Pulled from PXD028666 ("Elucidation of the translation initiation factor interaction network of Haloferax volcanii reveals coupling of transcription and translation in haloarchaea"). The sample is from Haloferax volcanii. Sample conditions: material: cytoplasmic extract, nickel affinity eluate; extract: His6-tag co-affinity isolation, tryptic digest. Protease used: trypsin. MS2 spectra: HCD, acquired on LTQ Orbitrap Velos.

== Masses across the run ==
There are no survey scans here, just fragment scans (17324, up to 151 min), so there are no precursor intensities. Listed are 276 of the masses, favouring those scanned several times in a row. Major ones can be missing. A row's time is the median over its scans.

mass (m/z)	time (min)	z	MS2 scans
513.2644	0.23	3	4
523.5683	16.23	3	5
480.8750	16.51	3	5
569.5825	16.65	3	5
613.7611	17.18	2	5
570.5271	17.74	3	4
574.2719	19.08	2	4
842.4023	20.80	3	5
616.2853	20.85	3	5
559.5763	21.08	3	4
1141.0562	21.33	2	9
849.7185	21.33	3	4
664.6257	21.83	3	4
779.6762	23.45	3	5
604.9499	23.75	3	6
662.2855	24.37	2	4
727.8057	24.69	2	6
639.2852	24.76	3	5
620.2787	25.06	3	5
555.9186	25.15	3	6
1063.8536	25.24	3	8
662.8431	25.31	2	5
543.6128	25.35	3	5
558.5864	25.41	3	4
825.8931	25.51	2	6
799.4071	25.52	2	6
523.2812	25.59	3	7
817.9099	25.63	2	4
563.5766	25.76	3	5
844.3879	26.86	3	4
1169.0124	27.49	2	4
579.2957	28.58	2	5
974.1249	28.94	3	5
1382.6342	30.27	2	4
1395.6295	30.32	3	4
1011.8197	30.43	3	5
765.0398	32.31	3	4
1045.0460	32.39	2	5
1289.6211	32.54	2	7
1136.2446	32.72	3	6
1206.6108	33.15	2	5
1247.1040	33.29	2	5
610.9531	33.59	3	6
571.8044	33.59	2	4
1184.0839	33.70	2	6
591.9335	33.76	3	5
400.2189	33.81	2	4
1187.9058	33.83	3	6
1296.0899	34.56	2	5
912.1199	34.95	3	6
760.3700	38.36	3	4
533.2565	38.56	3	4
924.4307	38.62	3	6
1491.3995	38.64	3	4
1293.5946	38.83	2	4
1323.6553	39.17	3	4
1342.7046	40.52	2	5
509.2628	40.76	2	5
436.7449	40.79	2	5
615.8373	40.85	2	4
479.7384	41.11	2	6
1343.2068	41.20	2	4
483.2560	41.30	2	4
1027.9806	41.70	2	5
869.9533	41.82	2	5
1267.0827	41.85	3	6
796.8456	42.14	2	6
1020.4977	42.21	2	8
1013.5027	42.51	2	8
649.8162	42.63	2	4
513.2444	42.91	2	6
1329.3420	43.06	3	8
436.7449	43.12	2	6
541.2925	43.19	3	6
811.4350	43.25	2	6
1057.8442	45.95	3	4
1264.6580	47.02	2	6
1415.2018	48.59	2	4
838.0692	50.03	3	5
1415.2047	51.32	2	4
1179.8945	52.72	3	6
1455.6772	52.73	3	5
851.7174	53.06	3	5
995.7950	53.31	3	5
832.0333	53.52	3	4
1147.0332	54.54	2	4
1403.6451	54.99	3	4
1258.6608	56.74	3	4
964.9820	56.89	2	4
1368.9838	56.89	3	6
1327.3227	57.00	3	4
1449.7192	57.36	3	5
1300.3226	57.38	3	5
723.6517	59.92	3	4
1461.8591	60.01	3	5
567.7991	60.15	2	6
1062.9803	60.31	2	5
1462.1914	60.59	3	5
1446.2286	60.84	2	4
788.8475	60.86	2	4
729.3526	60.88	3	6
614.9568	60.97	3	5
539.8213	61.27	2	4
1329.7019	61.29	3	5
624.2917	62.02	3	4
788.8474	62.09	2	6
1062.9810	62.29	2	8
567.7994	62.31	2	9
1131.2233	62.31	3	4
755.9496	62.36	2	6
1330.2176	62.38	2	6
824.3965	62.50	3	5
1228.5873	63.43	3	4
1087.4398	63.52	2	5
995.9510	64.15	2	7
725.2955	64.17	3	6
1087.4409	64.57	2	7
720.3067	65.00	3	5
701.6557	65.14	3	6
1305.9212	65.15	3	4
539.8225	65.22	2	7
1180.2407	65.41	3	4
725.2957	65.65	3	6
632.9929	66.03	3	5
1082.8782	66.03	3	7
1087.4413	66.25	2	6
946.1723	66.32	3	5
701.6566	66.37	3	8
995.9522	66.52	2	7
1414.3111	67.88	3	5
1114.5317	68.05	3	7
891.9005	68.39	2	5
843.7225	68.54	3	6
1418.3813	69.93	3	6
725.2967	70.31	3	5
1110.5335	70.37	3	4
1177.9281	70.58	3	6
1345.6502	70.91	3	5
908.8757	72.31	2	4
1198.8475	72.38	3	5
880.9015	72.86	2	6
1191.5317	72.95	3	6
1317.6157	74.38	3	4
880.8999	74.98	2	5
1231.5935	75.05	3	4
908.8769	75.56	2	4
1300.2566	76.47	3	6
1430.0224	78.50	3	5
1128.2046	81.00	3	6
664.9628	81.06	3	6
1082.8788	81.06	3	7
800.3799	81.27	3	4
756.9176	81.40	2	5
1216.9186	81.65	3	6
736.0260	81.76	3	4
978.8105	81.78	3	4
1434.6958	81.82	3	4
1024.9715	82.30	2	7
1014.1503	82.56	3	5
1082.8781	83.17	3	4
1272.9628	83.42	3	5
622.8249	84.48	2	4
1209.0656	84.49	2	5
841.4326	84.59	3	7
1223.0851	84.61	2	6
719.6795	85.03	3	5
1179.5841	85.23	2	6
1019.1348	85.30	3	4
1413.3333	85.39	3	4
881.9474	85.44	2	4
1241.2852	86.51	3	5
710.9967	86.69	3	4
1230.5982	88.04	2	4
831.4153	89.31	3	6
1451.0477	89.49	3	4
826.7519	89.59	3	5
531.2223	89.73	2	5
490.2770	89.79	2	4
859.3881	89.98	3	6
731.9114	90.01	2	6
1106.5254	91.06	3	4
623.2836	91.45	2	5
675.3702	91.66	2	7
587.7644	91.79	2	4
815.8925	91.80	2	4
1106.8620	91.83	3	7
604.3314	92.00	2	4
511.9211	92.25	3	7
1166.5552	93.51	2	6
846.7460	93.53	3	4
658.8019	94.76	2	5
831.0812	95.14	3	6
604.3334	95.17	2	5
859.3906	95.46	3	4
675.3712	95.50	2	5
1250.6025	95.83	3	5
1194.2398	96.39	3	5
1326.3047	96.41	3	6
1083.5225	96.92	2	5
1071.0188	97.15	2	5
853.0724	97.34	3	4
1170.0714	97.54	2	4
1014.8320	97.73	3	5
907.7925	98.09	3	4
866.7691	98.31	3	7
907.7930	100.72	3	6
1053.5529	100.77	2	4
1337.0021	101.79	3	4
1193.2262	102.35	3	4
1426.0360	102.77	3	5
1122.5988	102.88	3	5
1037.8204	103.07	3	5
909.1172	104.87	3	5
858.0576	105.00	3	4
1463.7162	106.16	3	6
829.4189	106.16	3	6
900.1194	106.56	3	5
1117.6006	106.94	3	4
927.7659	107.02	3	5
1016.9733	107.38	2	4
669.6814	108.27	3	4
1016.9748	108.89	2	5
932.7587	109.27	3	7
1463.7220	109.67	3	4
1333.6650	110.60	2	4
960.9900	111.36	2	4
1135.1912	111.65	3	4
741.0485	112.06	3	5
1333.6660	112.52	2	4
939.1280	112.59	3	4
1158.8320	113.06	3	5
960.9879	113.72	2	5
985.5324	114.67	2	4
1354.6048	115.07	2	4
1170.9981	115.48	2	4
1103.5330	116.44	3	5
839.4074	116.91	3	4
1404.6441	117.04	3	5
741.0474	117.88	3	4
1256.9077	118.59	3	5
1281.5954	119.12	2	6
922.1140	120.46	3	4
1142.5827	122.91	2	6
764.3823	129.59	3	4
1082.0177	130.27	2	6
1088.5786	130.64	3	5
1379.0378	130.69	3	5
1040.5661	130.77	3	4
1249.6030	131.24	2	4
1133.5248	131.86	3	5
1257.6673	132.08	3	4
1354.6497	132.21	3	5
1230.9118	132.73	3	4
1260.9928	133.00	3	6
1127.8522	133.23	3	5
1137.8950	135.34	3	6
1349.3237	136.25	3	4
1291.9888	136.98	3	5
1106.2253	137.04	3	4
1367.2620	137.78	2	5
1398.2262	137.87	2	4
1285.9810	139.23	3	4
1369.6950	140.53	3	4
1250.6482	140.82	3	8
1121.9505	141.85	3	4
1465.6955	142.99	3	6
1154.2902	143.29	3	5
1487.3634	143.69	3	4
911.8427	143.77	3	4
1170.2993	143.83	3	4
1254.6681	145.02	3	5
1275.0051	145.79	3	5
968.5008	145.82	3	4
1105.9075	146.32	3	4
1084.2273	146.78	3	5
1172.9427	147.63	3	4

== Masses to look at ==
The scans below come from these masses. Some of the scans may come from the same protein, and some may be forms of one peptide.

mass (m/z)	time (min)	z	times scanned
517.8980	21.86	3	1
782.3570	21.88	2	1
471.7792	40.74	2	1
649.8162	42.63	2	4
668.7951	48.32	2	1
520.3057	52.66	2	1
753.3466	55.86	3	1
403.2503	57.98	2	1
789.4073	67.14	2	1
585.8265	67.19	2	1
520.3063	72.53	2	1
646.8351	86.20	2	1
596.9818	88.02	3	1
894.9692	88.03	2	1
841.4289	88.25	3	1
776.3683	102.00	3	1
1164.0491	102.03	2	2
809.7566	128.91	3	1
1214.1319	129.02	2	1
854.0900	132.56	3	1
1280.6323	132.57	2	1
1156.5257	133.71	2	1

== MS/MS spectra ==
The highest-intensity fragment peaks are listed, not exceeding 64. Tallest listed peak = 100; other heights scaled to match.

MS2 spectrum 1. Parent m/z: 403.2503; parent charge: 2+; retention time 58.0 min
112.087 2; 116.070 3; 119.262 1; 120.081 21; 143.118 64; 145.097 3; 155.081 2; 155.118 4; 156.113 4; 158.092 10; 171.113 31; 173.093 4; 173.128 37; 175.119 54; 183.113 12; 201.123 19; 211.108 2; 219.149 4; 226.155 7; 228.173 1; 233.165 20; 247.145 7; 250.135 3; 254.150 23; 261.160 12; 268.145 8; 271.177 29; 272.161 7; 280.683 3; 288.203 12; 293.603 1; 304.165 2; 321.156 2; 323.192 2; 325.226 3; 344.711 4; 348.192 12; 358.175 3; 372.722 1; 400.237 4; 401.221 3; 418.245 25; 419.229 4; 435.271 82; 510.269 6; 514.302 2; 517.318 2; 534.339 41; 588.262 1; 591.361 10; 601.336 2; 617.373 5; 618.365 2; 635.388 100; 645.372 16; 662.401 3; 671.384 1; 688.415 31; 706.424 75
Fragment annotation: [(175.119, "y1"), (288.203, "y2"), (435.271, "y3"), (534.339, "y4"), (635.388, "y5"), (706.424, "y6"), (171.113, "b2"), (272.161, "b3"), (158.092, "y1-17"), (271.177, "y2-17"), (418.245, "y3-17"), (517.318, "y4-17"), (617.373, "y5-18"), (618.365, "y5-17"), (688.415, "y6-18"), (344.711, "y6-18(2+)"), (254.150, "b3-18"), (143.118, "a2"), (145.097, "internal-AT-28"), (155.081, "internal-AT-18"), (173.093, "internal-AT"), (173.128, "internal-TV-28"), (183.113, "internal-TV-18"), (201.123, "internal-TV"), (219.149, "internal-VF-28"), (233.165, "internal-FL-28"), (247.145, "internal-VF"), (261.160, "internal-FL"), (348.192, "internal-TVF"), (419.229, "internal-ATVF"), (112.087, "Imm-R-17"), (120.081, "Imm-F")]
Best candidate: VATVFLR
Estimated confidence: confident
Protein: NUDIX domain-containing protein (JK351_12485, A0A8T5C3S2)

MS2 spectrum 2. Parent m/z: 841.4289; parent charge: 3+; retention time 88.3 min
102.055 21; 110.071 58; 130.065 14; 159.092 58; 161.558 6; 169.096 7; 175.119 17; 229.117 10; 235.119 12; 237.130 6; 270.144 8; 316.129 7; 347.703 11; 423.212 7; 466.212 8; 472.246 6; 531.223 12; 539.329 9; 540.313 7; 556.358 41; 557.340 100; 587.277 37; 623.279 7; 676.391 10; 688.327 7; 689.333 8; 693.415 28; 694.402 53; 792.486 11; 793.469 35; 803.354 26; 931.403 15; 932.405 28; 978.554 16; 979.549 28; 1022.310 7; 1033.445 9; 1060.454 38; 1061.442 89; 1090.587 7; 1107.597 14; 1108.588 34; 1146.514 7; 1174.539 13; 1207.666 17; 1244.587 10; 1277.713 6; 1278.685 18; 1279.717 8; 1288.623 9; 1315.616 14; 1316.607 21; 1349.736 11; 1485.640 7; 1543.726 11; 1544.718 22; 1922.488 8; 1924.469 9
Fragment annotation: [(175.119, "y1"), (557.340, "y5"), (694.402, "y6"), (347.703, "y6(2+)"), (793.469, "y7"), (979.549, "y8"), (1108.588, "y9"), (1207.666, "y10"), (1278.685, "y11"), (1349.736, "y12"), (472.246, "b4"), (587.277, "b5"), (688.327, "b6"), (931.403, "b8"), (466.212, "b8(2+)"), (1060.454, "b9"), (1244.587, "b11"), (1315.616, "b12"), (1543.726, "b14"), (539.329, "y5-18"), (540.313, "y5-17"), (676.391, "y6-18"), (1090.587, "y9-18"), (229.117, "internal-DI"), (235.119, "internal-HP"), (270.144, "internal-PTA"), (316.129, "internal-EW"), (423.212, "internal-WVH"), (102.055, "Imm-E"), (110.071, "Imm-H"), (159.092, "Imm-W")]
Best candidate: SRDIDTNEELAAVEWVHPTAIR
Estimated confidence: confident
Protein: a variant or close relative of NUDIX domain-containing protein (JK351_12485, A0A8T5C3S2)

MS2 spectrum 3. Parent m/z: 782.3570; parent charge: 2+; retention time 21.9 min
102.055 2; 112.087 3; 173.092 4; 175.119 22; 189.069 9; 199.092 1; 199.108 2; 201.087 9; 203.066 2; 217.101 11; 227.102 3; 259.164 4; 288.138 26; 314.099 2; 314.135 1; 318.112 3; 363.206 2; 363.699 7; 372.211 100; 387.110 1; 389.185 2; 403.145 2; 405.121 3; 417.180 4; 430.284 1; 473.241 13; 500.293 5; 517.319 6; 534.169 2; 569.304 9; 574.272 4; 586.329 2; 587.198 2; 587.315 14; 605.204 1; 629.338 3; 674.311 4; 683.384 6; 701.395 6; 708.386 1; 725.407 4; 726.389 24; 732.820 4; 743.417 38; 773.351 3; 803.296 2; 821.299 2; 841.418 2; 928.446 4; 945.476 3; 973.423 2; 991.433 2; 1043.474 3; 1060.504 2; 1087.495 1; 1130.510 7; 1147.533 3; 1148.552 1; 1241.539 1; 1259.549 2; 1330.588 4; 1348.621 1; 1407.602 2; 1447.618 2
Fragment annotation: no assignments
Best candidate: unidentified

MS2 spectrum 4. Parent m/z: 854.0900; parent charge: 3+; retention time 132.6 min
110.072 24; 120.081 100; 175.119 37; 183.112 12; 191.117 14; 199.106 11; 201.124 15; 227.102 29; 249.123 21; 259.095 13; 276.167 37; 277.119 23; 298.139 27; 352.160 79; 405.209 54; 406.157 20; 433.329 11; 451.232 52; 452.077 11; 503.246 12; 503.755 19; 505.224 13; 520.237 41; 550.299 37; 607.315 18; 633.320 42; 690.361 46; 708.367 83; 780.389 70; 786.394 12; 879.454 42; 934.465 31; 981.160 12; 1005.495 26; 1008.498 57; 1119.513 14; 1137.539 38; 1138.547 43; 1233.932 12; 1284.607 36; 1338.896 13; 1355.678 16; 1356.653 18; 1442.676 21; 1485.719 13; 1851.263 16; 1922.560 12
Fragment annotation: [(175.119, "y1"), (276.167, "y2"), (405.209, "y3"), (520.237, "y4"), (633.320, "y5"), (780.389, "y6"), (879.454, "y7"), (1008.498, "y8"), (1137.539, "y9"), (1284.607, "y10"), (1442.676, "y12"), (352.160, "b3"), (451.232, "b4"), (550.299, "b5"), (607.315, "b6"), (708.367, "b7"), (934.465, "b9"), (1005.495, "b10"), (690.361, "b7-18"), (183.112, "internal-LS-18"), (199.106, "internal-TP"), (201.124, "internal-LS"), (227.102, "internal-PE"), (249.123, "internal-FE-28"), (277.119, "internal-FE"), (298.139, "internal-PEA"), (406.157, "internal-FEE"), (505.224, "internal-FEEV"), (110.072, "Imm-H"), (120.081, "Imm-F"), (1138.547, "y9 M+1")]
Best candidate: VDHVVGTPEALSAFEEVFLDETR
Estimated confidence: confident
Protein: Helix-turn-helix domain-containing protein (JK351_18535, A0A8T5C8S0)

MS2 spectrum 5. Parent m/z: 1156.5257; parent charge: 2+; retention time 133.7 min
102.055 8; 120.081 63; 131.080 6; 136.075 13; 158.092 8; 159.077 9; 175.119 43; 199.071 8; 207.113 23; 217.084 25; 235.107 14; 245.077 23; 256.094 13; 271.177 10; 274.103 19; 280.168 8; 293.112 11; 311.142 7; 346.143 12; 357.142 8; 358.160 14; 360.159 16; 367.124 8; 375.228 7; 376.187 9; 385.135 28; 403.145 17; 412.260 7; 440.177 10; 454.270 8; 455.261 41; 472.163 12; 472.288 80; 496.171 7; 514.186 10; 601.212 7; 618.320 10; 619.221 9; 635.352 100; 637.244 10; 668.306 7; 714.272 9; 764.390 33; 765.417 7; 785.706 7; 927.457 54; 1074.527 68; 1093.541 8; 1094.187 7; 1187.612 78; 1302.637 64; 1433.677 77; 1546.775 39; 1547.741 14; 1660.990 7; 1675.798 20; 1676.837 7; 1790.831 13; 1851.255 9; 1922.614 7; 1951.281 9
Fragment annotation: [(175.119, "y1"), (472.288, "y4"), (635.352, "y5"), (764.390, "y6"), (927.457, "y7"), (1074.527, "y8"), (1187.612, "y9"), (1302.637, "y10"), (1433.677, "y11"), (1675.798, "y13"), (1790.831, "y14"), (235.107, "b2"), (637.244, "b6"), (158.092, "y1-17"), (271.177, "y2-17"), (455.261, "y4-17"), (618.320, "y5-17"), (346.143, "b3-18"), (207.113, "a2"), (131.080, "internal-GT-28"), (159.077, "internal-GT"), (245.077, "internal-DE"), (256.094, "internal-SEG-18"), (274.103, "internal-SEG"), (293.112, "internal-YE"), (311.142, "internal-FY"), (358.160, "internal-DEL"), (360.159, "internal-LMD"), (376.187, "internal-DLF"), (403.145, "internal-EGTD"), (102.055, "Imm-E"), (120.081, "Imm-F"), (136.075, "Imm-Y")]
Best candidate: FSEGTDELMDLFYEYPSLR
Estimated confidence: confident
Protein: Helix-turn-helix domain-containing protein (JK351_18535, A0A8T5C8S0)

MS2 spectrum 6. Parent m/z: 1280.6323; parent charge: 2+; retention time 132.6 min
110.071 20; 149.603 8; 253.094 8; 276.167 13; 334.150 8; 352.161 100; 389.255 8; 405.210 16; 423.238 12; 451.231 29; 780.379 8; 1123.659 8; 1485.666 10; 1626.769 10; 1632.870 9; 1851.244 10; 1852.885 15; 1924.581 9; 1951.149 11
Same neutral mass as scan 4, at another charge and at about the same time. Shared peaks include that scan's b3, b4, y2, y3 and y6.
Fragment annotation: [(276.167, "y2"), (405.210, "y3"), (780.379, "y6"), (1626.769, "y14"), (1852.885, "y16"), (352.161, "b3"), (451.231, "b4"), (334.150, "b3-18"), (423.238, "a4"), (253.094, "internal-DH"), (110.071, "Imm-H")]
Best candidate: VDHVVGTPEALSAFEEVFLDETR
Estimated confidence: fairly confident
Protein: Helix-turn-helix domain-containing protein (JK351_18535, A0A8T5C8S0)

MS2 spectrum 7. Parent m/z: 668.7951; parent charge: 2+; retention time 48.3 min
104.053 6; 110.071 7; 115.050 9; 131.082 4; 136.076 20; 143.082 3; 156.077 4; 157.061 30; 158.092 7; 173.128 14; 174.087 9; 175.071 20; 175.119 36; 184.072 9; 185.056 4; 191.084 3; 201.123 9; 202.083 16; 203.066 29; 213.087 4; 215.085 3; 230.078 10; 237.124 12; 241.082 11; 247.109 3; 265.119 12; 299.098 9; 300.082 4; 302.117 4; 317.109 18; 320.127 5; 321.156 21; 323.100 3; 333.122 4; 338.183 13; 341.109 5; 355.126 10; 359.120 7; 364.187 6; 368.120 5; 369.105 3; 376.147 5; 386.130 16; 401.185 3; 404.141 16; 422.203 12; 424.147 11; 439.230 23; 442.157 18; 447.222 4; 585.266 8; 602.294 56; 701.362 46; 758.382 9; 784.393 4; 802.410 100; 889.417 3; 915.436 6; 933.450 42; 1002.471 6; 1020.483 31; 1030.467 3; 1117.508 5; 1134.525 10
Fragment annotation: [(175.119, "y1"), (338.183, "y2"), (439.230, "y3"), (602.294, "y4"), (701.362, "y5"), (802.410, "y6"), (933.450, "y7"), (1020.483, "y8"), (1134.525, "y9"), (203.066, "b2"), (317.109, "b3"), (404.141, "b4"), (158.092, "y1-17"), (321.156, "y2-17"), (422.203, "y3-17"), (585.266, "y4-17"), (784.393, "y6-18"), (915.436, "y7-18"), (1002.471, "y8-18"), (1117.508, "y9-17"), (185.056, "b2-18"), (299.098, "b3-18"), (300.082, "b3-17"), (386.130, "b4-18"), (175.071, "a2"), (376.147, "a4"), (173.128, "internal-TV-28"), (174.087, "internal-NS-28"), (184.072, "internal-NS-18"), (201.123, "internal-TV"), (202.083, "internal-NS"), (230.078, "internal-DN"), (237.124, "internal-YT-28"), (247.109, "internal-YT-18"), (265.119, "internal-YT"), (302.117, "internal-SMT-18"), (320.127, "internal-SMT"), (333.122, "internal-NSM"), (364.187, "internal-TVY"), (104.053, "Imm-M"), (136.076, "Imm-Y")]
Best candidate: SDNSMTVYTYR
Estimated confidence: confident
Protein: Helix-turn-helix domain-containing protein (JK351_18535, A0A8T5C8S0)

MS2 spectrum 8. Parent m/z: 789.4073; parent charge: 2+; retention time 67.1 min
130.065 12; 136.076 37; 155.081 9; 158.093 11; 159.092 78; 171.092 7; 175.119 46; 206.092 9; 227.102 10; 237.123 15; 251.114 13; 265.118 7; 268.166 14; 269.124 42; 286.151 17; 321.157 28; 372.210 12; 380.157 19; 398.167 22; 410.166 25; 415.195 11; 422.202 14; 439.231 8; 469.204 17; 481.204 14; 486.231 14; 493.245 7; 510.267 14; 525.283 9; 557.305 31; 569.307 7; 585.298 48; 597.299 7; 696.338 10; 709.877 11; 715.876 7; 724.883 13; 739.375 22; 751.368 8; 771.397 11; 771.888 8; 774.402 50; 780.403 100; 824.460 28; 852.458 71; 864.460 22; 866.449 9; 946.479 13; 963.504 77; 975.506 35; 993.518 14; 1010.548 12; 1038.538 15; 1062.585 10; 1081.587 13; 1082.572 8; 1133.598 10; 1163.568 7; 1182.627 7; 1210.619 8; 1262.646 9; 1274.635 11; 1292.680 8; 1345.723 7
Fragment annotation: [(175.119, "y1"), (439.231, "y3"), (510.267, "y4"), (696.338, "y5"), (866.449, "y7"), (963.504, "y8"), (1062.585, "y9"), (1292.680, "y11"), (724.883, "y12(2+)"), (286.151, "b2"), (415.195, "b3"), (158.093, "y1-17"), (321.157, "y2-17"), (422.202, "y3-17"), (493.245, "y4-17"), (946.479, "y8-17"), (1274.635, "y11-18"), (715.876, "y12-18(2+)"), (269.124, "b2-17"), (398.167, "b3-17"), (597.299, "b5-18"), (751.368, "b7-18"), (864.460, "b8-18"), (780.403, "p-18(2+)"), (155.081, "internal-PG"), (237.123, "internal-TY-28"), (265.118, "internal-TY"), (268.166, "internal-PGL"), (525.283, "internal-PGLWA"), (136.076, "Imm-Y"), (159.092, "Imm-W")]
Best candidate: ERETVPGLWATYR
Estimated confidence: confident
Protein: a variant or close relative of NUDIX domain-containing protein (JK351_12485, A0A8T5C3S2)

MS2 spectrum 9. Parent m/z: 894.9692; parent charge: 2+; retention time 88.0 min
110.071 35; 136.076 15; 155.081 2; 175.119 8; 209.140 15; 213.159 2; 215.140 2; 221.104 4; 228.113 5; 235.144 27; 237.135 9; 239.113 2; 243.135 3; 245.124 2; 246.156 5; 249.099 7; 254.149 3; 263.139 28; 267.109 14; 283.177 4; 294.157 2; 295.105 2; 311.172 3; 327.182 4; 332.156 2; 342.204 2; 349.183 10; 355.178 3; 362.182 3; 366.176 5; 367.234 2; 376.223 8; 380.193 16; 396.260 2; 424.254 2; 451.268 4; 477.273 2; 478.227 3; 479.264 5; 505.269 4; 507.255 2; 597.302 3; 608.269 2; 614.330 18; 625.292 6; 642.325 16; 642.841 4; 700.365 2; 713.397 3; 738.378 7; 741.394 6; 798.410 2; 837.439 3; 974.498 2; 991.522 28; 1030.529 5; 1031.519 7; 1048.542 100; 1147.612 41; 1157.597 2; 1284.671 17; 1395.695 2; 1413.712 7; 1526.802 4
Fragment annotation: [(175.119, "y1"), (349.183, "y3"), (478.227, "y4"), (625.292, "y5"), (738.378, "y6"), (837.439, "y7"), (991.522, "y9"), (1048.542, "y10"), (1147.612, "y11"), (1284.671, "y12"), (642.841, "y12(2+)"), (1413.712, "y13"), (1526.802, "y14"), (263.139, "b2"), (376.223, "b3"), (505.269, "b4"), (642.325, "b5"), (741.394, "b6"), (798.410, "b7"), (332.156, "y3-17"), (608.269, "y5-17"), (974.498, "y9-17"), (1030.529, "y10-18"), (1031.519, "y10-17"), (1395.695, "y13-18"), (235.144, "a2"), (477.273, "a4"), (614.330, "a5"), (713.397, "a6"), (155.081, "internal-GP"), (209.140, "internal-HV-28"), (213.159, "internal-VL"), (215.140, "internal-LE-28"), (237.135, "internal-HV"), (239.113, "internal-EH-28"), (243.135, "internal-LE"), (249.099, "internal-EH-18"), (254.149, "internal-VGP"), (267.109, "internal-EH"), (294.157, "internal-HVG"), (311.172, "internal-VGPG"), (342.204, "internal-VLE"), (362.182, "internal-LEH-18"), (366.176, "internal-EHV"), (367.234, "internal-PGVI"), (380.193, "internal-LEH"), (479.264, "internal-VLEH"), (110.071, "Imm-H"), (136.076, "Imm-Y")]
Best candidate: YVLEHVGPGVIFESSR
Estimated confidence: confident
Protein: Helix-turn-helix domain-containing protein (JK351_18535, A0A8T5C8S0)

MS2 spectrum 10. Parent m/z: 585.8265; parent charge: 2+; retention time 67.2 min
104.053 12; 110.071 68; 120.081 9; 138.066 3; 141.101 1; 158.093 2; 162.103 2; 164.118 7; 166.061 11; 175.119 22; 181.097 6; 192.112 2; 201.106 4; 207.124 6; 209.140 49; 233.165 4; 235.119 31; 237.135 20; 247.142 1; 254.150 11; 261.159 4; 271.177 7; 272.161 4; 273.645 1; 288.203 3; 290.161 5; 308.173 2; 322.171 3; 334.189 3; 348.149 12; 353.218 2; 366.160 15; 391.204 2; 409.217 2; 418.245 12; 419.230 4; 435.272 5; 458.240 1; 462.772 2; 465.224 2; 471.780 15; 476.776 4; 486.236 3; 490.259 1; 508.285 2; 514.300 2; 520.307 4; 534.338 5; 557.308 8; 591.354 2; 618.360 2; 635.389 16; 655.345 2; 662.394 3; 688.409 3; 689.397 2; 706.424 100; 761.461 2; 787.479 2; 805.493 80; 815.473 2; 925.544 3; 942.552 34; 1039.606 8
Compared with scan 1, the neutral mass is about 365.15 Da heavier. Shared peaks include that scan's y1, y2, y3, y4, y5 and y6.
Fragment annotation: [(175.119, "y1"), (288.203, "y2"), (435.272, "y3"), (534.338, "y4"), (635.389, "y5"), (706.424, "y6"), (805.493, "y7"), (942.552, "y8"), (471.780, "y8(2+)"), (1039.606, "y9"), (520.307, "y9(2+)"), (366.160, "b3"), (465.224, "b4"), (158.093, "y1-17"), (271.177, "y2-17"), (418.245, "y3-17"), (618.360, "y5-17"), (688.409, "y6-18"), (689.397, "y6-17"), (787.479, "y7-18"), (462.772, "y8-18(2+)"), (348.149, "b3-18"), (201.106, "a2"), (207.124, "internal-PH-28"), (209.140, "internal-HV-28"), (233.165, "internal-FL-28"), (235.119, "internal-PH"), (237.135, "internal-HV"), (247.142, "internal-VF"), (254.150, "internal-VAT-18"), (261.159, "internal-FL"), (272.161, "internal-VAT"), (308.173, "internal-HVA"), (334.189, "internal-PHV"), (409.217, "internal-HVAT"), (419.230, "internal-ATVF"), (104.053, "Imm-M"), (110.071, "Imm-H"), (120.081, "Imm-F")]
Best candidate: MPHVATVFLR
Estimated confidence: confident
Protein: NUDIX domain-containing protein (JK351_12485, A0A8T5C3S2)

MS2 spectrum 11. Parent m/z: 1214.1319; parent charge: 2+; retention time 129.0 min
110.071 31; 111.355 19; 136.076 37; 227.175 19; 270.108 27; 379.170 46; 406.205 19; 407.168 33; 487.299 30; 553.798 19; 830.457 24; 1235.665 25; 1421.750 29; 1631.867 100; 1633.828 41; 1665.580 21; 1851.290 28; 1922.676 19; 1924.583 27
Fragment annotation: [(830.457, "y7"), (1235.665, "y10"), (1421.750, "y12"), (1631.867, "y14"), (227.175, "b2"), (487.299, "b4"), (270.108, "internal-PGD"), (407.168, "internal-PGDH"), (110.071, "Imm-H"), (136.076, "Imm-Y")]
Best candidate: ILYPGDHPLGELYETIEAQLR
Estimated confidence: fairly confident
Protein: Helix-turn-helix domain-containing protein (JK351_18535, A0A8T5C8S0)

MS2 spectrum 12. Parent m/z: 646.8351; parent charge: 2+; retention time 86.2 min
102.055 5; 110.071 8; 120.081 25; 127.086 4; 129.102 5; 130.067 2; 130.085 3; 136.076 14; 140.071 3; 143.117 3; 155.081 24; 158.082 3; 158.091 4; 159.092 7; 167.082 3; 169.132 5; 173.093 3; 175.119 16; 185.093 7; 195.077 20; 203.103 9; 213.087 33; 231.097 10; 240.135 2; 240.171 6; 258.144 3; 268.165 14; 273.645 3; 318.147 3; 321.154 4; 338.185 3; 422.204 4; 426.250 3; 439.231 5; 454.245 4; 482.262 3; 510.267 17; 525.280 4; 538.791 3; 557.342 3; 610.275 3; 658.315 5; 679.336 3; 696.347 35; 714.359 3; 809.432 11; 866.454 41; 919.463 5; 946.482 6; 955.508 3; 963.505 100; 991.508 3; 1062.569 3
Compared with scan 8, this peptide measures about 285.14 Da lighter. The peaks in common include scan 8's y1, y3, y4, y5, y7, y8 and y9.
Fragment annotation: [(175.119, "y1"), (338.185, "y2"), (439.231, "y3"), (510.267, "y4"), (696.347, "y5"), (809.432, "y6"), (866.454, "y7"), (963.505, "y8"), (1062.569, "y9"), (231.097, "b2"), (158.091, "y1-17"), (321.154, "y2-17"), (422.204, "y3-17"), (946.482, "y8-17"), (213.087, "b2-18"), (102.055, "a1"), (203.103, "a2"), (127.086, "internal-PG-28"), (155.081, "internal-PG"), (173.093, "internal-AT"), (268.165, "internal-PGL"), (454.245, "internal-PGLW"), (525.280, "internal-PGLWA"), (136.076, "Imm-Y"), (159.092, "Imm-W")]
Best candidate: ETVPGLWATYR
Estimated confidence: confident
Protein: a variant or close relative of NUDIX domain-containing protein (JK351_12485, A0A8T5C3S2)

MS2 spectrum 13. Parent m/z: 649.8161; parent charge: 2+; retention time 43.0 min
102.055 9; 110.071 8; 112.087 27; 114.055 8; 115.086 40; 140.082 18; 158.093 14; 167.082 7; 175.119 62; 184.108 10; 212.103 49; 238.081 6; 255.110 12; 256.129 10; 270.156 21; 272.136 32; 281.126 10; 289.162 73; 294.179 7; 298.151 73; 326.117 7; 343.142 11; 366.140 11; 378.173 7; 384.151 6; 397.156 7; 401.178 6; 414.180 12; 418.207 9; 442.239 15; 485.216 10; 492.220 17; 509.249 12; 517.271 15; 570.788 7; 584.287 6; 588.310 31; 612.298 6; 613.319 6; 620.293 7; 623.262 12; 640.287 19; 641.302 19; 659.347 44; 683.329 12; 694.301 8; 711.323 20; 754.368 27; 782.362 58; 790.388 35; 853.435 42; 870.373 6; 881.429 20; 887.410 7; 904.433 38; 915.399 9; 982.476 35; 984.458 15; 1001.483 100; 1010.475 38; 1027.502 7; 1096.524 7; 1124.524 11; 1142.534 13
Fragment annotation: [(175.119, "y1"), (289.162, "y2"), (418.207, "y3"), (517.271, "y4"), (588.310, "y5"), (659.347, "y6"), (790.388, "y7"), (509.249, "b5"), (640.287, "b6"), (711.323, "b7"), (782.362, "b8"), (881.429, "b9"), (1010.475, "b10"), (1124.524, "b11"), (158.093, "y1-17"), (272.136, "y2-17"), (401.178, "y3-17"), (492.220, "b5-17"), (623.262, "b6-17"), (694.301, "b7-17"), (683.329, "a7"), (754.368, "a8"), (853.435, "a9"), (982.476, "a10"), (1096.524, "a11"), (641.302, "p-17(2+)"), (102.055, "Imm-E"), (112.087, "Imm-R-17")]
Best candidate: D(-18.01)ARPSMAAVENR
Estimated confidence: leaning
Competing matches: DARPS(-18.01)MAAVENR (doubtful)
These differ only in where the modification sits.
Protein: a variant or close relative of NUDIX domain-containing protein (JK351_12485, A0A8T5C3S2)

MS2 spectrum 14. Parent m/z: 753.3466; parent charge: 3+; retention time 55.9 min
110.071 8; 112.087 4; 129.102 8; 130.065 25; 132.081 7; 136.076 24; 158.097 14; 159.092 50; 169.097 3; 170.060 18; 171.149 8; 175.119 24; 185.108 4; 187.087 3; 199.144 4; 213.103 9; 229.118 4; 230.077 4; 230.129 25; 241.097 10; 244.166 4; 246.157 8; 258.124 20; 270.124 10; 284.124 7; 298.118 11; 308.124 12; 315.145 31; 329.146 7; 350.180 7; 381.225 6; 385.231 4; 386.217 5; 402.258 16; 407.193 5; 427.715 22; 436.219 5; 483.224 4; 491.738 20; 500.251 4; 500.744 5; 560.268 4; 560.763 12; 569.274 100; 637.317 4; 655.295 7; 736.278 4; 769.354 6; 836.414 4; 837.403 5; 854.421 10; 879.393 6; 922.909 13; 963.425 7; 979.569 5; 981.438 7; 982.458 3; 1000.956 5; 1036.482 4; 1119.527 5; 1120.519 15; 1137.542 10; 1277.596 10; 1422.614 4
Fragment annotation: [(175.119, "y1"), (402.258, "y3"), (854.421, "y7"), (427.715, "y7(2+)"), (1137.542, "y10"), (569.274, "y10(2+)"), (655.295, "y12(2+)"), (769.354, "y14(2+)"), (879.393, "y16(2+)"), (922.909, "y17(2+)"), (1000.956, "y19(2+)"), (1036.482, "y20(2+)"), (258.124, "b2"), (315.145, "b3"), (385.231, "y3-17"), (637.317, "y5-17"), (836.414, "y7-18"), (837.403, "y7-17"), (1119.527, "y10-18"), (1120.519, "y10-17"), (560.268, "y10-18(2+)"), (560.763, "y10-17(2+)"), (230.129, "a2"), (169.097, "internal-PA"), (229.118, "internal-VE"), (284.124, "internal-DPA"), (308.124, "internal-SGY"), (407.193, "internal-VSGY"), (110.071, "Imm-H"), (112.087, "Imm-R-17"), (136.076, "Imm-Y"), (159.092, "Imm-W")]
Best candidate: WAGVSGYVEGDPADAEHDARR
Estimated confidence: leaning

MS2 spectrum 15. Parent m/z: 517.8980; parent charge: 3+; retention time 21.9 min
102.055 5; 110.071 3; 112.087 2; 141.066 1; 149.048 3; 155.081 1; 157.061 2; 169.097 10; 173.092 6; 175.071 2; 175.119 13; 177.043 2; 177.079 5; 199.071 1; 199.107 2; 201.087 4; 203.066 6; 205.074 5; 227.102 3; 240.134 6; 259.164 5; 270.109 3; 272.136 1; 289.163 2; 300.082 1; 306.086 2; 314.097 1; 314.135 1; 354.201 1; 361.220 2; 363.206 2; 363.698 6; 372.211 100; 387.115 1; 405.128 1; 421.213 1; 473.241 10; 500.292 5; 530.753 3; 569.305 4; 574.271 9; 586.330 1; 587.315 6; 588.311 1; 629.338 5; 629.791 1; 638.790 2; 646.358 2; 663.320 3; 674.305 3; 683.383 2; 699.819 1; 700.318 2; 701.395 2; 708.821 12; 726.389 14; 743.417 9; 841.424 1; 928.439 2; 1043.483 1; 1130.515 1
Fragment annotation: [(175.119, "y1"), (259.164, "y4(2+)"), (646.358, "y5"), (743.417, "y6"), (372.211, "y6(2+)"), (473.241, "y8(2+)"), (530.753, "y9(2+)"), (574.271, "y10(2+)"), (638.790, "y11(2+)"), (674.305, "y12(2+)"), (500.292, "y4-17"), (629.338, "y5-17"), (726.389, "y6-17"), (363.206, "y6-18(2+)"), (363.698, "y6-17(2+)"), (841.424, "y7-17"), (421.213, "y7-17(2+)"), (928.439, "y8-17"), (1043.483, "y9-17"), (1130.515, "y10-17"), (629.791, "y11-18(2+)"), (173.092, "internal-AE-28"), (175.071, "internal-SD-28"), (199.107, "internal-PE-28"), (201.087, "internal-AE"), (203.066, "internal-SD"), (227.102, "internal-PE"), (314.135, "internal-PES"), (405.128, "internal-SDSD"), (569.305, "internal-PESVR"), (102.055, "Imm-E"), (112.087, "Imm-R-17")]
Best candidate: AMAESDSDPESVRR picked at isotope +2
Estimated confidence: fairly confident
Protein: a variant or close relative of NUDIX domain-containing protein (JK351_12485, A0A8T5C3S2)

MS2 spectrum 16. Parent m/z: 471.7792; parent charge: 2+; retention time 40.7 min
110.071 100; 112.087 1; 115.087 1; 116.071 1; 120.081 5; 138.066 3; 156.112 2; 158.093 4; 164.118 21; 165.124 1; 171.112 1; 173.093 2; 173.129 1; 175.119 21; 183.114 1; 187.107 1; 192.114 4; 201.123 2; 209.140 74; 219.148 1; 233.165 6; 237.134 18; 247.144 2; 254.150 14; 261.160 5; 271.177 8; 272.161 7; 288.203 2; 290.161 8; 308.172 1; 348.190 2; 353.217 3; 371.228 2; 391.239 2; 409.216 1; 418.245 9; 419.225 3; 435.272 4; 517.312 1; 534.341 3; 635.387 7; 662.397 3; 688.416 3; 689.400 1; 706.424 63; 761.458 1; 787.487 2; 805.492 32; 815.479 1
Compared with scan 1, this peptide measures about 137.06 Da heavier. The peaks in common include that scan's y1, y2, y3, y4, y5 and y6. Moved by the same mass: scan 1's b2 to 308.172 (b3 here), b3 to 409.216 (b4 here).
Fragment annotation: [(175.119, "y1"), (288.203, "y2"), (435.272, "y3"), (534.341, "y4"), (635.387, "y5"), (706.424, "y6"), (805.492, "y7"), (237.134, "b2"), (308.172, "b3"), (409.216, "b4"), (158.093, "y1-17"), (271.177, "y2-17"), (418.245, "y3-17"), (517.312, "y4-17"), (688.416, "y6-18"), (689.400, "y6-17"), (787.487, "y7-18"), (290.161, "b3-18"), (209.140, "a2"), (171.112, "internal-VA"), (173.093, "internal-AT"), (173.129, "internal-TV-28"), (183.114, "internal-TV-18"), (201.123, "internal-TV"), (219.148, "internal-VF-28"), (233.165, "internal-FL-28"), (247.144, "internal-VF"), (254.150, "internal-VAT-18"), (261.160, "internal-FL"), (272.161, "internal-VAT"), (348.190, "internal-TVF"), (371.228, "internal-VATV"), (419.225, "internal-ATVF"), (110.071, "Imm-H"), (112.087, "Imm-R-17"), (120.081, "Imm-F")]
Best candidate: HVATVFLR
Estimated confidence: confident
Protein: NUDIX domain-containing protein (JK351_12485, A0A8T5C3S2)

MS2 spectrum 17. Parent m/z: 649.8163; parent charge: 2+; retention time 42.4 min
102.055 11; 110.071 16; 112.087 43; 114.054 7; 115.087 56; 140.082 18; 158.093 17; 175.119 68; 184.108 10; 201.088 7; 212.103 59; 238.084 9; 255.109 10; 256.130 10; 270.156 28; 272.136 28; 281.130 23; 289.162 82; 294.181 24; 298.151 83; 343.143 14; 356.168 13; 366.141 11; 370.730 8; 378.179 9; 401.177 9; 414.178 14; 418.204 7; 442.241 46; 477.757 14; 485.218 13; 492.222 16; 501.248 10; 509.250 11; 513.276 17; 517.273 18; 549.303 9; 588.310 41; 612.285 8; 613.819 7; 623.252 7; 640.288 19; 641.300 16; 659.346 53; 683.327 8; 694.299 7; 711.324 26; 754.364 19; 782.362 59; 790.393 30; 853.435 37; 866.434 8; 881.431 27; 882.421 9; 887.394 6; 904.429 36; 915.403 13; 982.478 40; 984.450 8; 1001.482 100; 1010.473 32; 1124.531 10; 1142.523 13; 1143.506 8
Fragment annotation: [(175.119, "y1"), (289.162, "y2"), (418.204, "y3"), (517.273, "y4"), (588.310, "y5"), (659.346, "y6"), (790.393, "y7"), (509.250, "b5"), (640.288, "b6"), (711.324, "b7"), (356.168, "b7(2+)"), (782.362, "b8"), (881.431, "b9"), (1010.473, "b10"), (158.093, "y1-17"), (272.136, "y2-17"), (401.177, "y3-17"), (492.222, "b5-17"), (694.299, "b7-17"), (683.327, "a7"), (754.364, "a8"), (853.435, "a9"), (982.478, "a10"), (641.300, "p-17(2+)"), (102.055, "Imm-E"), (112.087, "Imm-R-17")]
Best candidate: D(-18.01)ARPSMAAVENR
Estimated confidence: leaning
Competing matches: DARPS(-18.01)MAAVENR (doubtful)
These differ only in where the modification sits.
Protein: a variant or close relative of NUDIX domain-containing protein (JK351_12485, A0A8T5C3S2)

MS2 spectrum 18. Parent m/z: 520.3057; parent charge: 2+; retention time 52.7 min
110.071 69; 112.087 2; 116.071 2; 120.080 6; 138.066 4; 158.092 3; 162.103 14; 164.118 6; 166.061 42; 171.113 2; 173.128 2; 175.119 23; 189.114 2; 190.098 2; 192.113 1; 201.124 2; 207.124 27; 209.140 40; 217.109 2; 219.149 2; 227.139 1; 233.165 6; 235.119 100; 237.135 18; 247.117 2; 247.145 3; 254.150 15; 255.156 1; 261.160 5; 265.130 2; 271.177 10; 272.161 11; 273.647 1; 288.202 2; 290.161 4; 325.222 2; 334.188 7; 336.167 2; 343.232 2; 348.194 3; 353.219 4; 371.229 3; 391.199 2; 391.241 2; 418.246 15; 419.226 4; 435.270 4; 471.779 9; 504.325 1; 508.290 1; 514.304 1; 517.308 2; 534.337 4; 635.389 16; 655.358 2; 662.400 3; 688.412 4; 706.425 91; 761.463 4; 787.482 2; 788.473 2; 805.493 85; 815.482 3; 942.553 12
Against scan 16, this peptide measures about 97.05 Da heavier. Recurring here: that scan's y1, y2, y3, y4, y5, y6 and y7. Shifted by that mass: scan 16's b2 to 334.188 (b3 here).
Fragment annotation: [(175.119, "y1"), (288.202, "y2"), (435.270, "y3"), (534.337, "y4"), (635.389, "y5"), (706.425, "y6"), (805.493, "y7"), (942.553, "y8"), (471.779, "y8(2+)"), (235.119, "b2"), (334.188, "b3"), (158.092, "y1-17"), (271.177, "y2-17"), (418.246, "y3-17"), (517.308, "y4-17"), (688.412, "y6-18"), (787.482, "y7-18"), (788.473, "y7-17"), (217.109, "b2-18"), (207.124, "a2"), (171.113, "internal-VA"), (173.128, "internal-TV-28"), (201.124, "internal-TV"), (209.140, "internal-HV-28"), (219.149, "internal-VF-28"), (233.165, "internal-FL-28"), (237.135, "internal-HV"), (247.145, "internal-VF"), (254.150, "internal-VAT-18"), (261.160, "internal-FL"), (272.161, "internal-VAT"), (348.194, "internal-TVF"), (371.229, "internal-VATV"), (419.226, "internal-ATVF"), (110.071, "Imm-H"), (112.087, "Imm-R-17"), (120.080, "Imm-F")]
Best candidate: PHVATVFLR
Estimated confidence: confident
Protein: NUDIX domain-containing protein (JK351_12485, A0A8T5C3S2)

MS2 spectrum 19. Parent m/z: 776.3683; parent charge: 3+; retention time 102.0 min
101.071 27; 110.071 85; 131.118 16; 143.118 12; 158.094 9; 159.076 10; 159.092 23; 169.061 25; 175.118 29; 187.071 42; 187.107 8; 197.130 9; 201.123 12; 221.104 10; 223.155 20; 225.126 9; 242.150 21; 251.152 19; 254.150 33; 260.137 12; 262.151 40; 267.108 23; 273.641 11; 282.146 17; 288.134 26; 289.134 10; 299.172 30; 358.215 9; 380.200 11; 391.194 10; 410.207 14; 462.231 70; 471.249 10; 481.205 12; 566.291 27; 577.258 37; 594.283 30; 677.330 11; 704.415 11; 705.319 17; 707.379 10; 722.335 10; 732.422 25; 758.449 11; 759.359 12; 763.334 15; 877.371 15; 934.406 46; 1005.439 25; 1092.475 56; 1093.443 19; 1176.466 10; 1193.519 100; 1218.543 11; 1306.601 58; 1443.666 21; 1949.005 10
Fragment annotation: [(175.118, "y1"), (262.151, "y2"), (391.194, "y3"), (462.231, "y4"), (577.258, "y5"), (289.134, "y5(2+)"), (763.334, "y6"), (934.406, "y8"), (1005.439, "y9"), (1092.475, "y10"), (1193.519, "y11"), (1306.601, "y12"), (1443.666, "y13"), (722.335, "y13(2+)"), (187.071, "b2"), (158.094, "y1-17"), (169.061, "b2-18"), (282.146, "b3-18"), (410.207, "b4-18"), (159.076, "a2"), (223.155, "internal-HL-28"), (242.150, "internal-LQ"), (251.152, "internal-HL"), (267.108, "internal-EH"), (299.172, "internal-GLQ"), (481.205, "internal-DVEH"), (101.071, "Imm-Q"), (110.071, "Imm-H"), (159.092, "Imm-W")]
Best candidate: EGLQLDVEHLTSAGNWDAESR
Estimated confidence: confident
Protein: Helix-turn-helix domain-containing protein (JK351_18535, A0A8T5C8S0)

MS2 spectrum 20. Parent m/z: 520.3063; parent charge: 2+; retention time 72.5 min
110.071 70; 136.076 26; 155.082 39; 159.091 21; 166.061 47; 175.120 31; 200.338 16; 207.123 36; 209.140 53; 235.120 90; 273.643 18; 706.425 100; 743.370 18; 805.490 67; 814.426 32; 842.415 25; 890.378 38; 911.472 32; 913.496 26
Same precursor as scan 18, but 20 min later. Shared peaks include scan 18's b2, y1, y6 and y7.
Fragment annotation: [(175.120, "y1"), (706.425, "y6"), (805.490, "y7"), (235.120, "b2"), (207.123, "a2"), (110.071, "Imm-H")]
Best candidate: PHVATVFLR
Estimated confidence: fairly confident
Protein: NUDIX domain-containing protein (JK351_12485, A0A8T5C3S2)

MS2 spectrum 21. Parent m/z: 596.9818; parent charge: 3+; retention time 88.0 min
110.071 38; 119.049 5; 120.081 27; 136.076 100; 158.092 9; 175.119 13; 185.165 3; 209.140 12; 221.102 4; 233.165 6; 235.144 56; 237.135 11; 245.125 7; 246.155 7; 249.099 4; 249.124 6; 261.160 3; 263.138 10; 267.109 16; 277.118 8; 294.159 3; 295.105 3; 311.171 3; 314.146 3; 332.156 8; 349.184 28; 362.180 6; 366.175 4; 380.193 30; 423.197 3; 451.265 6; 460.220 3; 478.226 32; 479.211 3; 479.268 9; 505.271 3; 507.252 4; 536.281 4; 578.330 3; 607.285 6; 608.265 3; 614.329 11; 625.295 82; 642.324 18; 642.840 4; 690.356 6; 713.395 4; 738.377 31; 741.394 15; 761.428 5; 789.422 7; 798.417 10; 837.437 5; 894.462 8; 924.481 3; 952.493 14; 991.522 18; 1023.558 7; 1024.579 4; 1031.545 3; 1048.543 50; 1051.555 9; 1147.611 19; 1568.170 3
The same neutral mass as scan 9, in a different charge state and at about the same time. Shared peaks include that scan's y3, y4, y5, y6, y9, y10, y11 and y12(2+).
Fragment annotation: [(175.119, "y1"), (349.184, "y3"), (478.226, "y4"), (625.295, "y5"), (738.377, "y6"), (894.462, "y8"), (991.522, "y9"), (1048.543, "y10"), (1147.611, "y11"), (642.840, "y12(2+)"), (263.138, "b2"), (505.271, "b4"), (642.324, "b5"), (741.394, "b6"), (798.417, "b7"), (952.493, "b9"), (1051.555, "b10"), (158.092, "y1-17"), (332.156, "y3-17"), (460.220, "y4-18"), (607.285, "y5-18"), (608.265, "y5-17"), (235.144, "a2"), (614.329, "a5"), (713.395, "a6"), (1023.558, "a10"), (209.140, "internal-HV-28"), (233.165, "internal-IF-28"), (237.135, "internal-HV"), (249.099, "internal-EH-18"), (249.124, "internal-FE-28"), (261.160, "internal-IF"), (267.109, "internal-EH"), (277.118, "internal-FE"), (294.159, "internal-HVG"), (311.171, "internal-VGPG"), (362.180, "internal-LEH-18"), (366.175, "internal-EHV"), (380.193, "internal-LEH"), (423.197, "internal-EHVG"), (110.071, "Imm-H"), (120.081, "Imm-F"), (136.076, "Imm-Y")]
Best candidate: YVLEHVGPGVIFESSR
Estimated confidence: confident
Protein: Helix-turn-helix domain-containing protein (JK351_18535, A0A8T5C8S0)

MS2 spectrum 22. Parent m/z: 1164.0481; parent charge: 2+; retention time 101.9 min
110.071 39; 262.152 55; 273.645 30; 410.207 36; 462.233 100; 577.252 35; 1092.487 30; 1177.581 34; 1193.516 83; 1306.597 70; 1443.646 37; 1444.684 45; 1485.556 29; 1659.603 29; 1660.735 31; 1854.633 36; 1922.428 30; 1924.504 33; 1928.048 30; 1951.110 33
Same neutral mass as scan 19, at another charge and at about the same time. The peaks in common include that scan's y2, y4, y5, y10, y11, y12 and y13.
Fragment annotation: [(262.152, "y2"), (462.233, "y4"), (577.252, "y5"), (1092.487, "y10"), (1193.516, "y11"), (1306.597, "y12"), (1443.646, "y13"), (410.207, "b4-18"), (110.071, "Imm-H")]
Best candidate: EGLQLDVEHLTSAGNWDAESR
Estimated confidence: fairly confident
Protein: Helix-turn-helix domain-containing protein (JK351_18535, A0A8T5C8S0)

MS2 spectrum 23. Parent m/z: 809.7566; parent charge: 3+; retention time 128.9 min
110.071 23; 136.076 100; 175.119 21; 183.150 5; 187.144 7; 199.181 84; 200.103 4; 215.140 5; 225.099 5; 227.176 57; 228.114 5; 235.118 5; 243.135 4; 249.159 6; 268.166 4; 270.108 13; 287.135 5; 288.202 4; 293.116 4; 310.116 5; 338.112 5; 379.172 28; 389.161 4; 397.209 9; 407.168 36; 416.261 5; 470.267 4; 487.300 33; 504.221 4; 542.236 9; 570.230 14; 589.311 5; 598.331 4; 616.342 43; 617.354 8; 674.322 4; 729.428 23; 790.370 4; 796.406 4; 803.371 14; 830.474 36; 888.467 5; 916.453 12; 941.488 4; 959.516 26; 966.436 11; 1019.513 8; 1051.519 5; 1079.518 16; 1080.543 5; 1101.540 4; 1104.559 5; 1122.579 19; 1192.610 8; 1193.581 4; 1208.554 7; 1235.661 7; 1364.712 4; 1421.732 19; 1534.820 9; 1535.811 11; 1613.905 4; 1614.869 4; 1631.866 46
The same neutral mass as scan 11, at another charge and at about the same time. The peaks in common include that scan's b2, b4, y7, y10, y12 and y14.
Fragment annotation: [(175.119, "y1"), (288.202, "y2"), (416.261, "y3"), (616.342, "y5"), (729.428, "y6"), (830.474, "y7"), (959.516, "y8"), (1122.579, "y9"), (1235.661, "y10"), (1364.712, "y11"), (1421.732, "y12"), (1534.820, "y13"), (1631.866, "y14"), (1019.513, "y18(2+)"), (227.176, "b2"), (487.300, "b4"), (796.406, "b7"), (1192.610, "b11"), (470.267, "y4-17"), (598.331, "y5-18"), (1104.559, "y9-18"), (1614.869, "y14-17"), (199.181, "a2"), (187.144, "internal-TI-28"), (200.103, "internal-AQ"), (215.140, "internal-TI"), (235.118, "internal-HP"), (243.135, "internal-EL"), (268.166, "internal-PLG"), (270.108, "internal-PGD"), (293.116, "internal-YE"), (310.116, "internal-GDH"), (397.209, "internal-PLGE"), (407.168, "internal-PGDH"), (504.221, "internal-PGDHP"), (110.071, "Imm-H"), (136.076, "Imm-Y"), (1535.811, "y13 M+1")]
Best candidate: ILYPGDHPLGELYETIEAQLR
Estimated confidence: confident
Protein: Helix-turn-helix domain-containing protein (JK351_18535, A0A8T5C8S0)

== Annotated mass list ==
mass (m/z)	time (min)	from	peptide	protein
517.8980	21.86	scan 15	AMAESDSDPESVRR picked at isotope +2	a variant or close relative of NUDIX domain-containing protein (A0A8T5C3S2)
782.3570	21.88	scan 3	unassigned	-
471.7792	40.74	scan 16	HVATVFLR	NUDIX domain-containing protein (A0A8T5C3S2)
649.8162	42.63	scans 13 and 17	D(-18.01)ARPSMAAVENR (site uncertain)	a variant or close relative of NUDIX domain-containing protein (A0A8T5C3S2)
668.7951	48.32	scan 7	SDNSMTVYTYR	Helix-turn-helix domain-containing protein (A0A8T5C8S0)
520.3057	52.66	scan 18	PHVATVFLR	NUDIX domain-containing protein (A0A8T5C3S2)
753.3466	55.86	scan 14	WAGVSGYVEGDPADAEHDARR (uncertain)	-
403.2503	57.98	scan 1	VATVFLR	NUDIX domain-containing protein (A0A8T5C3S2)
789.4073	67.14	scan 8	ERETVPGLWATYR	a variant or close relative of NUDIX domain-containing protein (A0A8T5C3S2)
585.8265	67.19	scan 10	MPHVATVFLR	NUDIX domain-containing protein (A0A8T5C3S2)
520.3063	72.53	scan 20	PHVATVFLR	NUDIX domain-containing protein (A0A8T5C3S2)
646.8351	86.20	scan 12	ETVPGLWATYR	a variant or close relative of NUDIX domain-containing protein (A0A8T5C3S2)
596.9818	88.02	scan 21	YVLEHVGPGVIFESSR	Helix-turn-helix domain-containing protein (A0A8T5C8S0)
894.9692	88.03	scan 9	YVLEHVGPGVIFESSR	Helix-turn-helix domain-containing protein (A0A8T5C8S0)
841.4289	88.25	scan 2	SRDIDTNEELAAVEWVHPTAIR	a variant or close relative of NUDIX domain-containing protein (A0A8T5C3S2)
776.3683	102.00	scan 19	EGLQLDVEHLTSAGNWDAESR	Helix-turn-helix domain-containing protein (A0A8T5C8S0)
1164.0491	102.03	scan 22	EGLQLDVEHLTSAGNWDAESR	Helix-turn-helix domain-containing protein (A0A8T5C8S0)
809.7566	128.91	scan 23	ILYPGDHPLGELYETIEAQLR	Helix-turn-helix domain-containing protein (A0A8T5C8S0)
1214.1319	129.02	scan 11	ILYPGDHPLGELYETIEAQLR	Helix-turn-helix domain-containing protein (A0A8T5C8S0)
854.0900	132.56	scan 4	VDHVVGTPEALSAFEEVFLDETR	Helix-turn-helix domain-containing protein (A0A8T5C8S0)
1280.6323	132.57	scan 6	VDHVVGTPEALSAFEEVFLDETR	Helix-turn-helix domain-containing protein (A0A8T5C8S0)
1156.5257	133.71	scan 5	FSEGTDELMDLFYEYPSLR	Helix-turn-helix domain-containing protein (A0A8T5C8S0)

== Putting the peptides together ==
- Scans 1, 2, 8, 10, 12, 13, 15, 16, 17, 18 and 20: 9 peptides of NUDIX domain-containing protein (JK351_12485, A0A8T5C3S2) or of its close relatives.
- Scans 4, 5, 6, 7, 9, 11, 19, 21, 22 and 23: 6 peptides of Helix-turn-helix domain-containing protein (JK351_18535, A0A8T5C8S0). These scans cover residues 10-28, 44-66, 88-98, 110-125 and 134-175 of its 239 residues.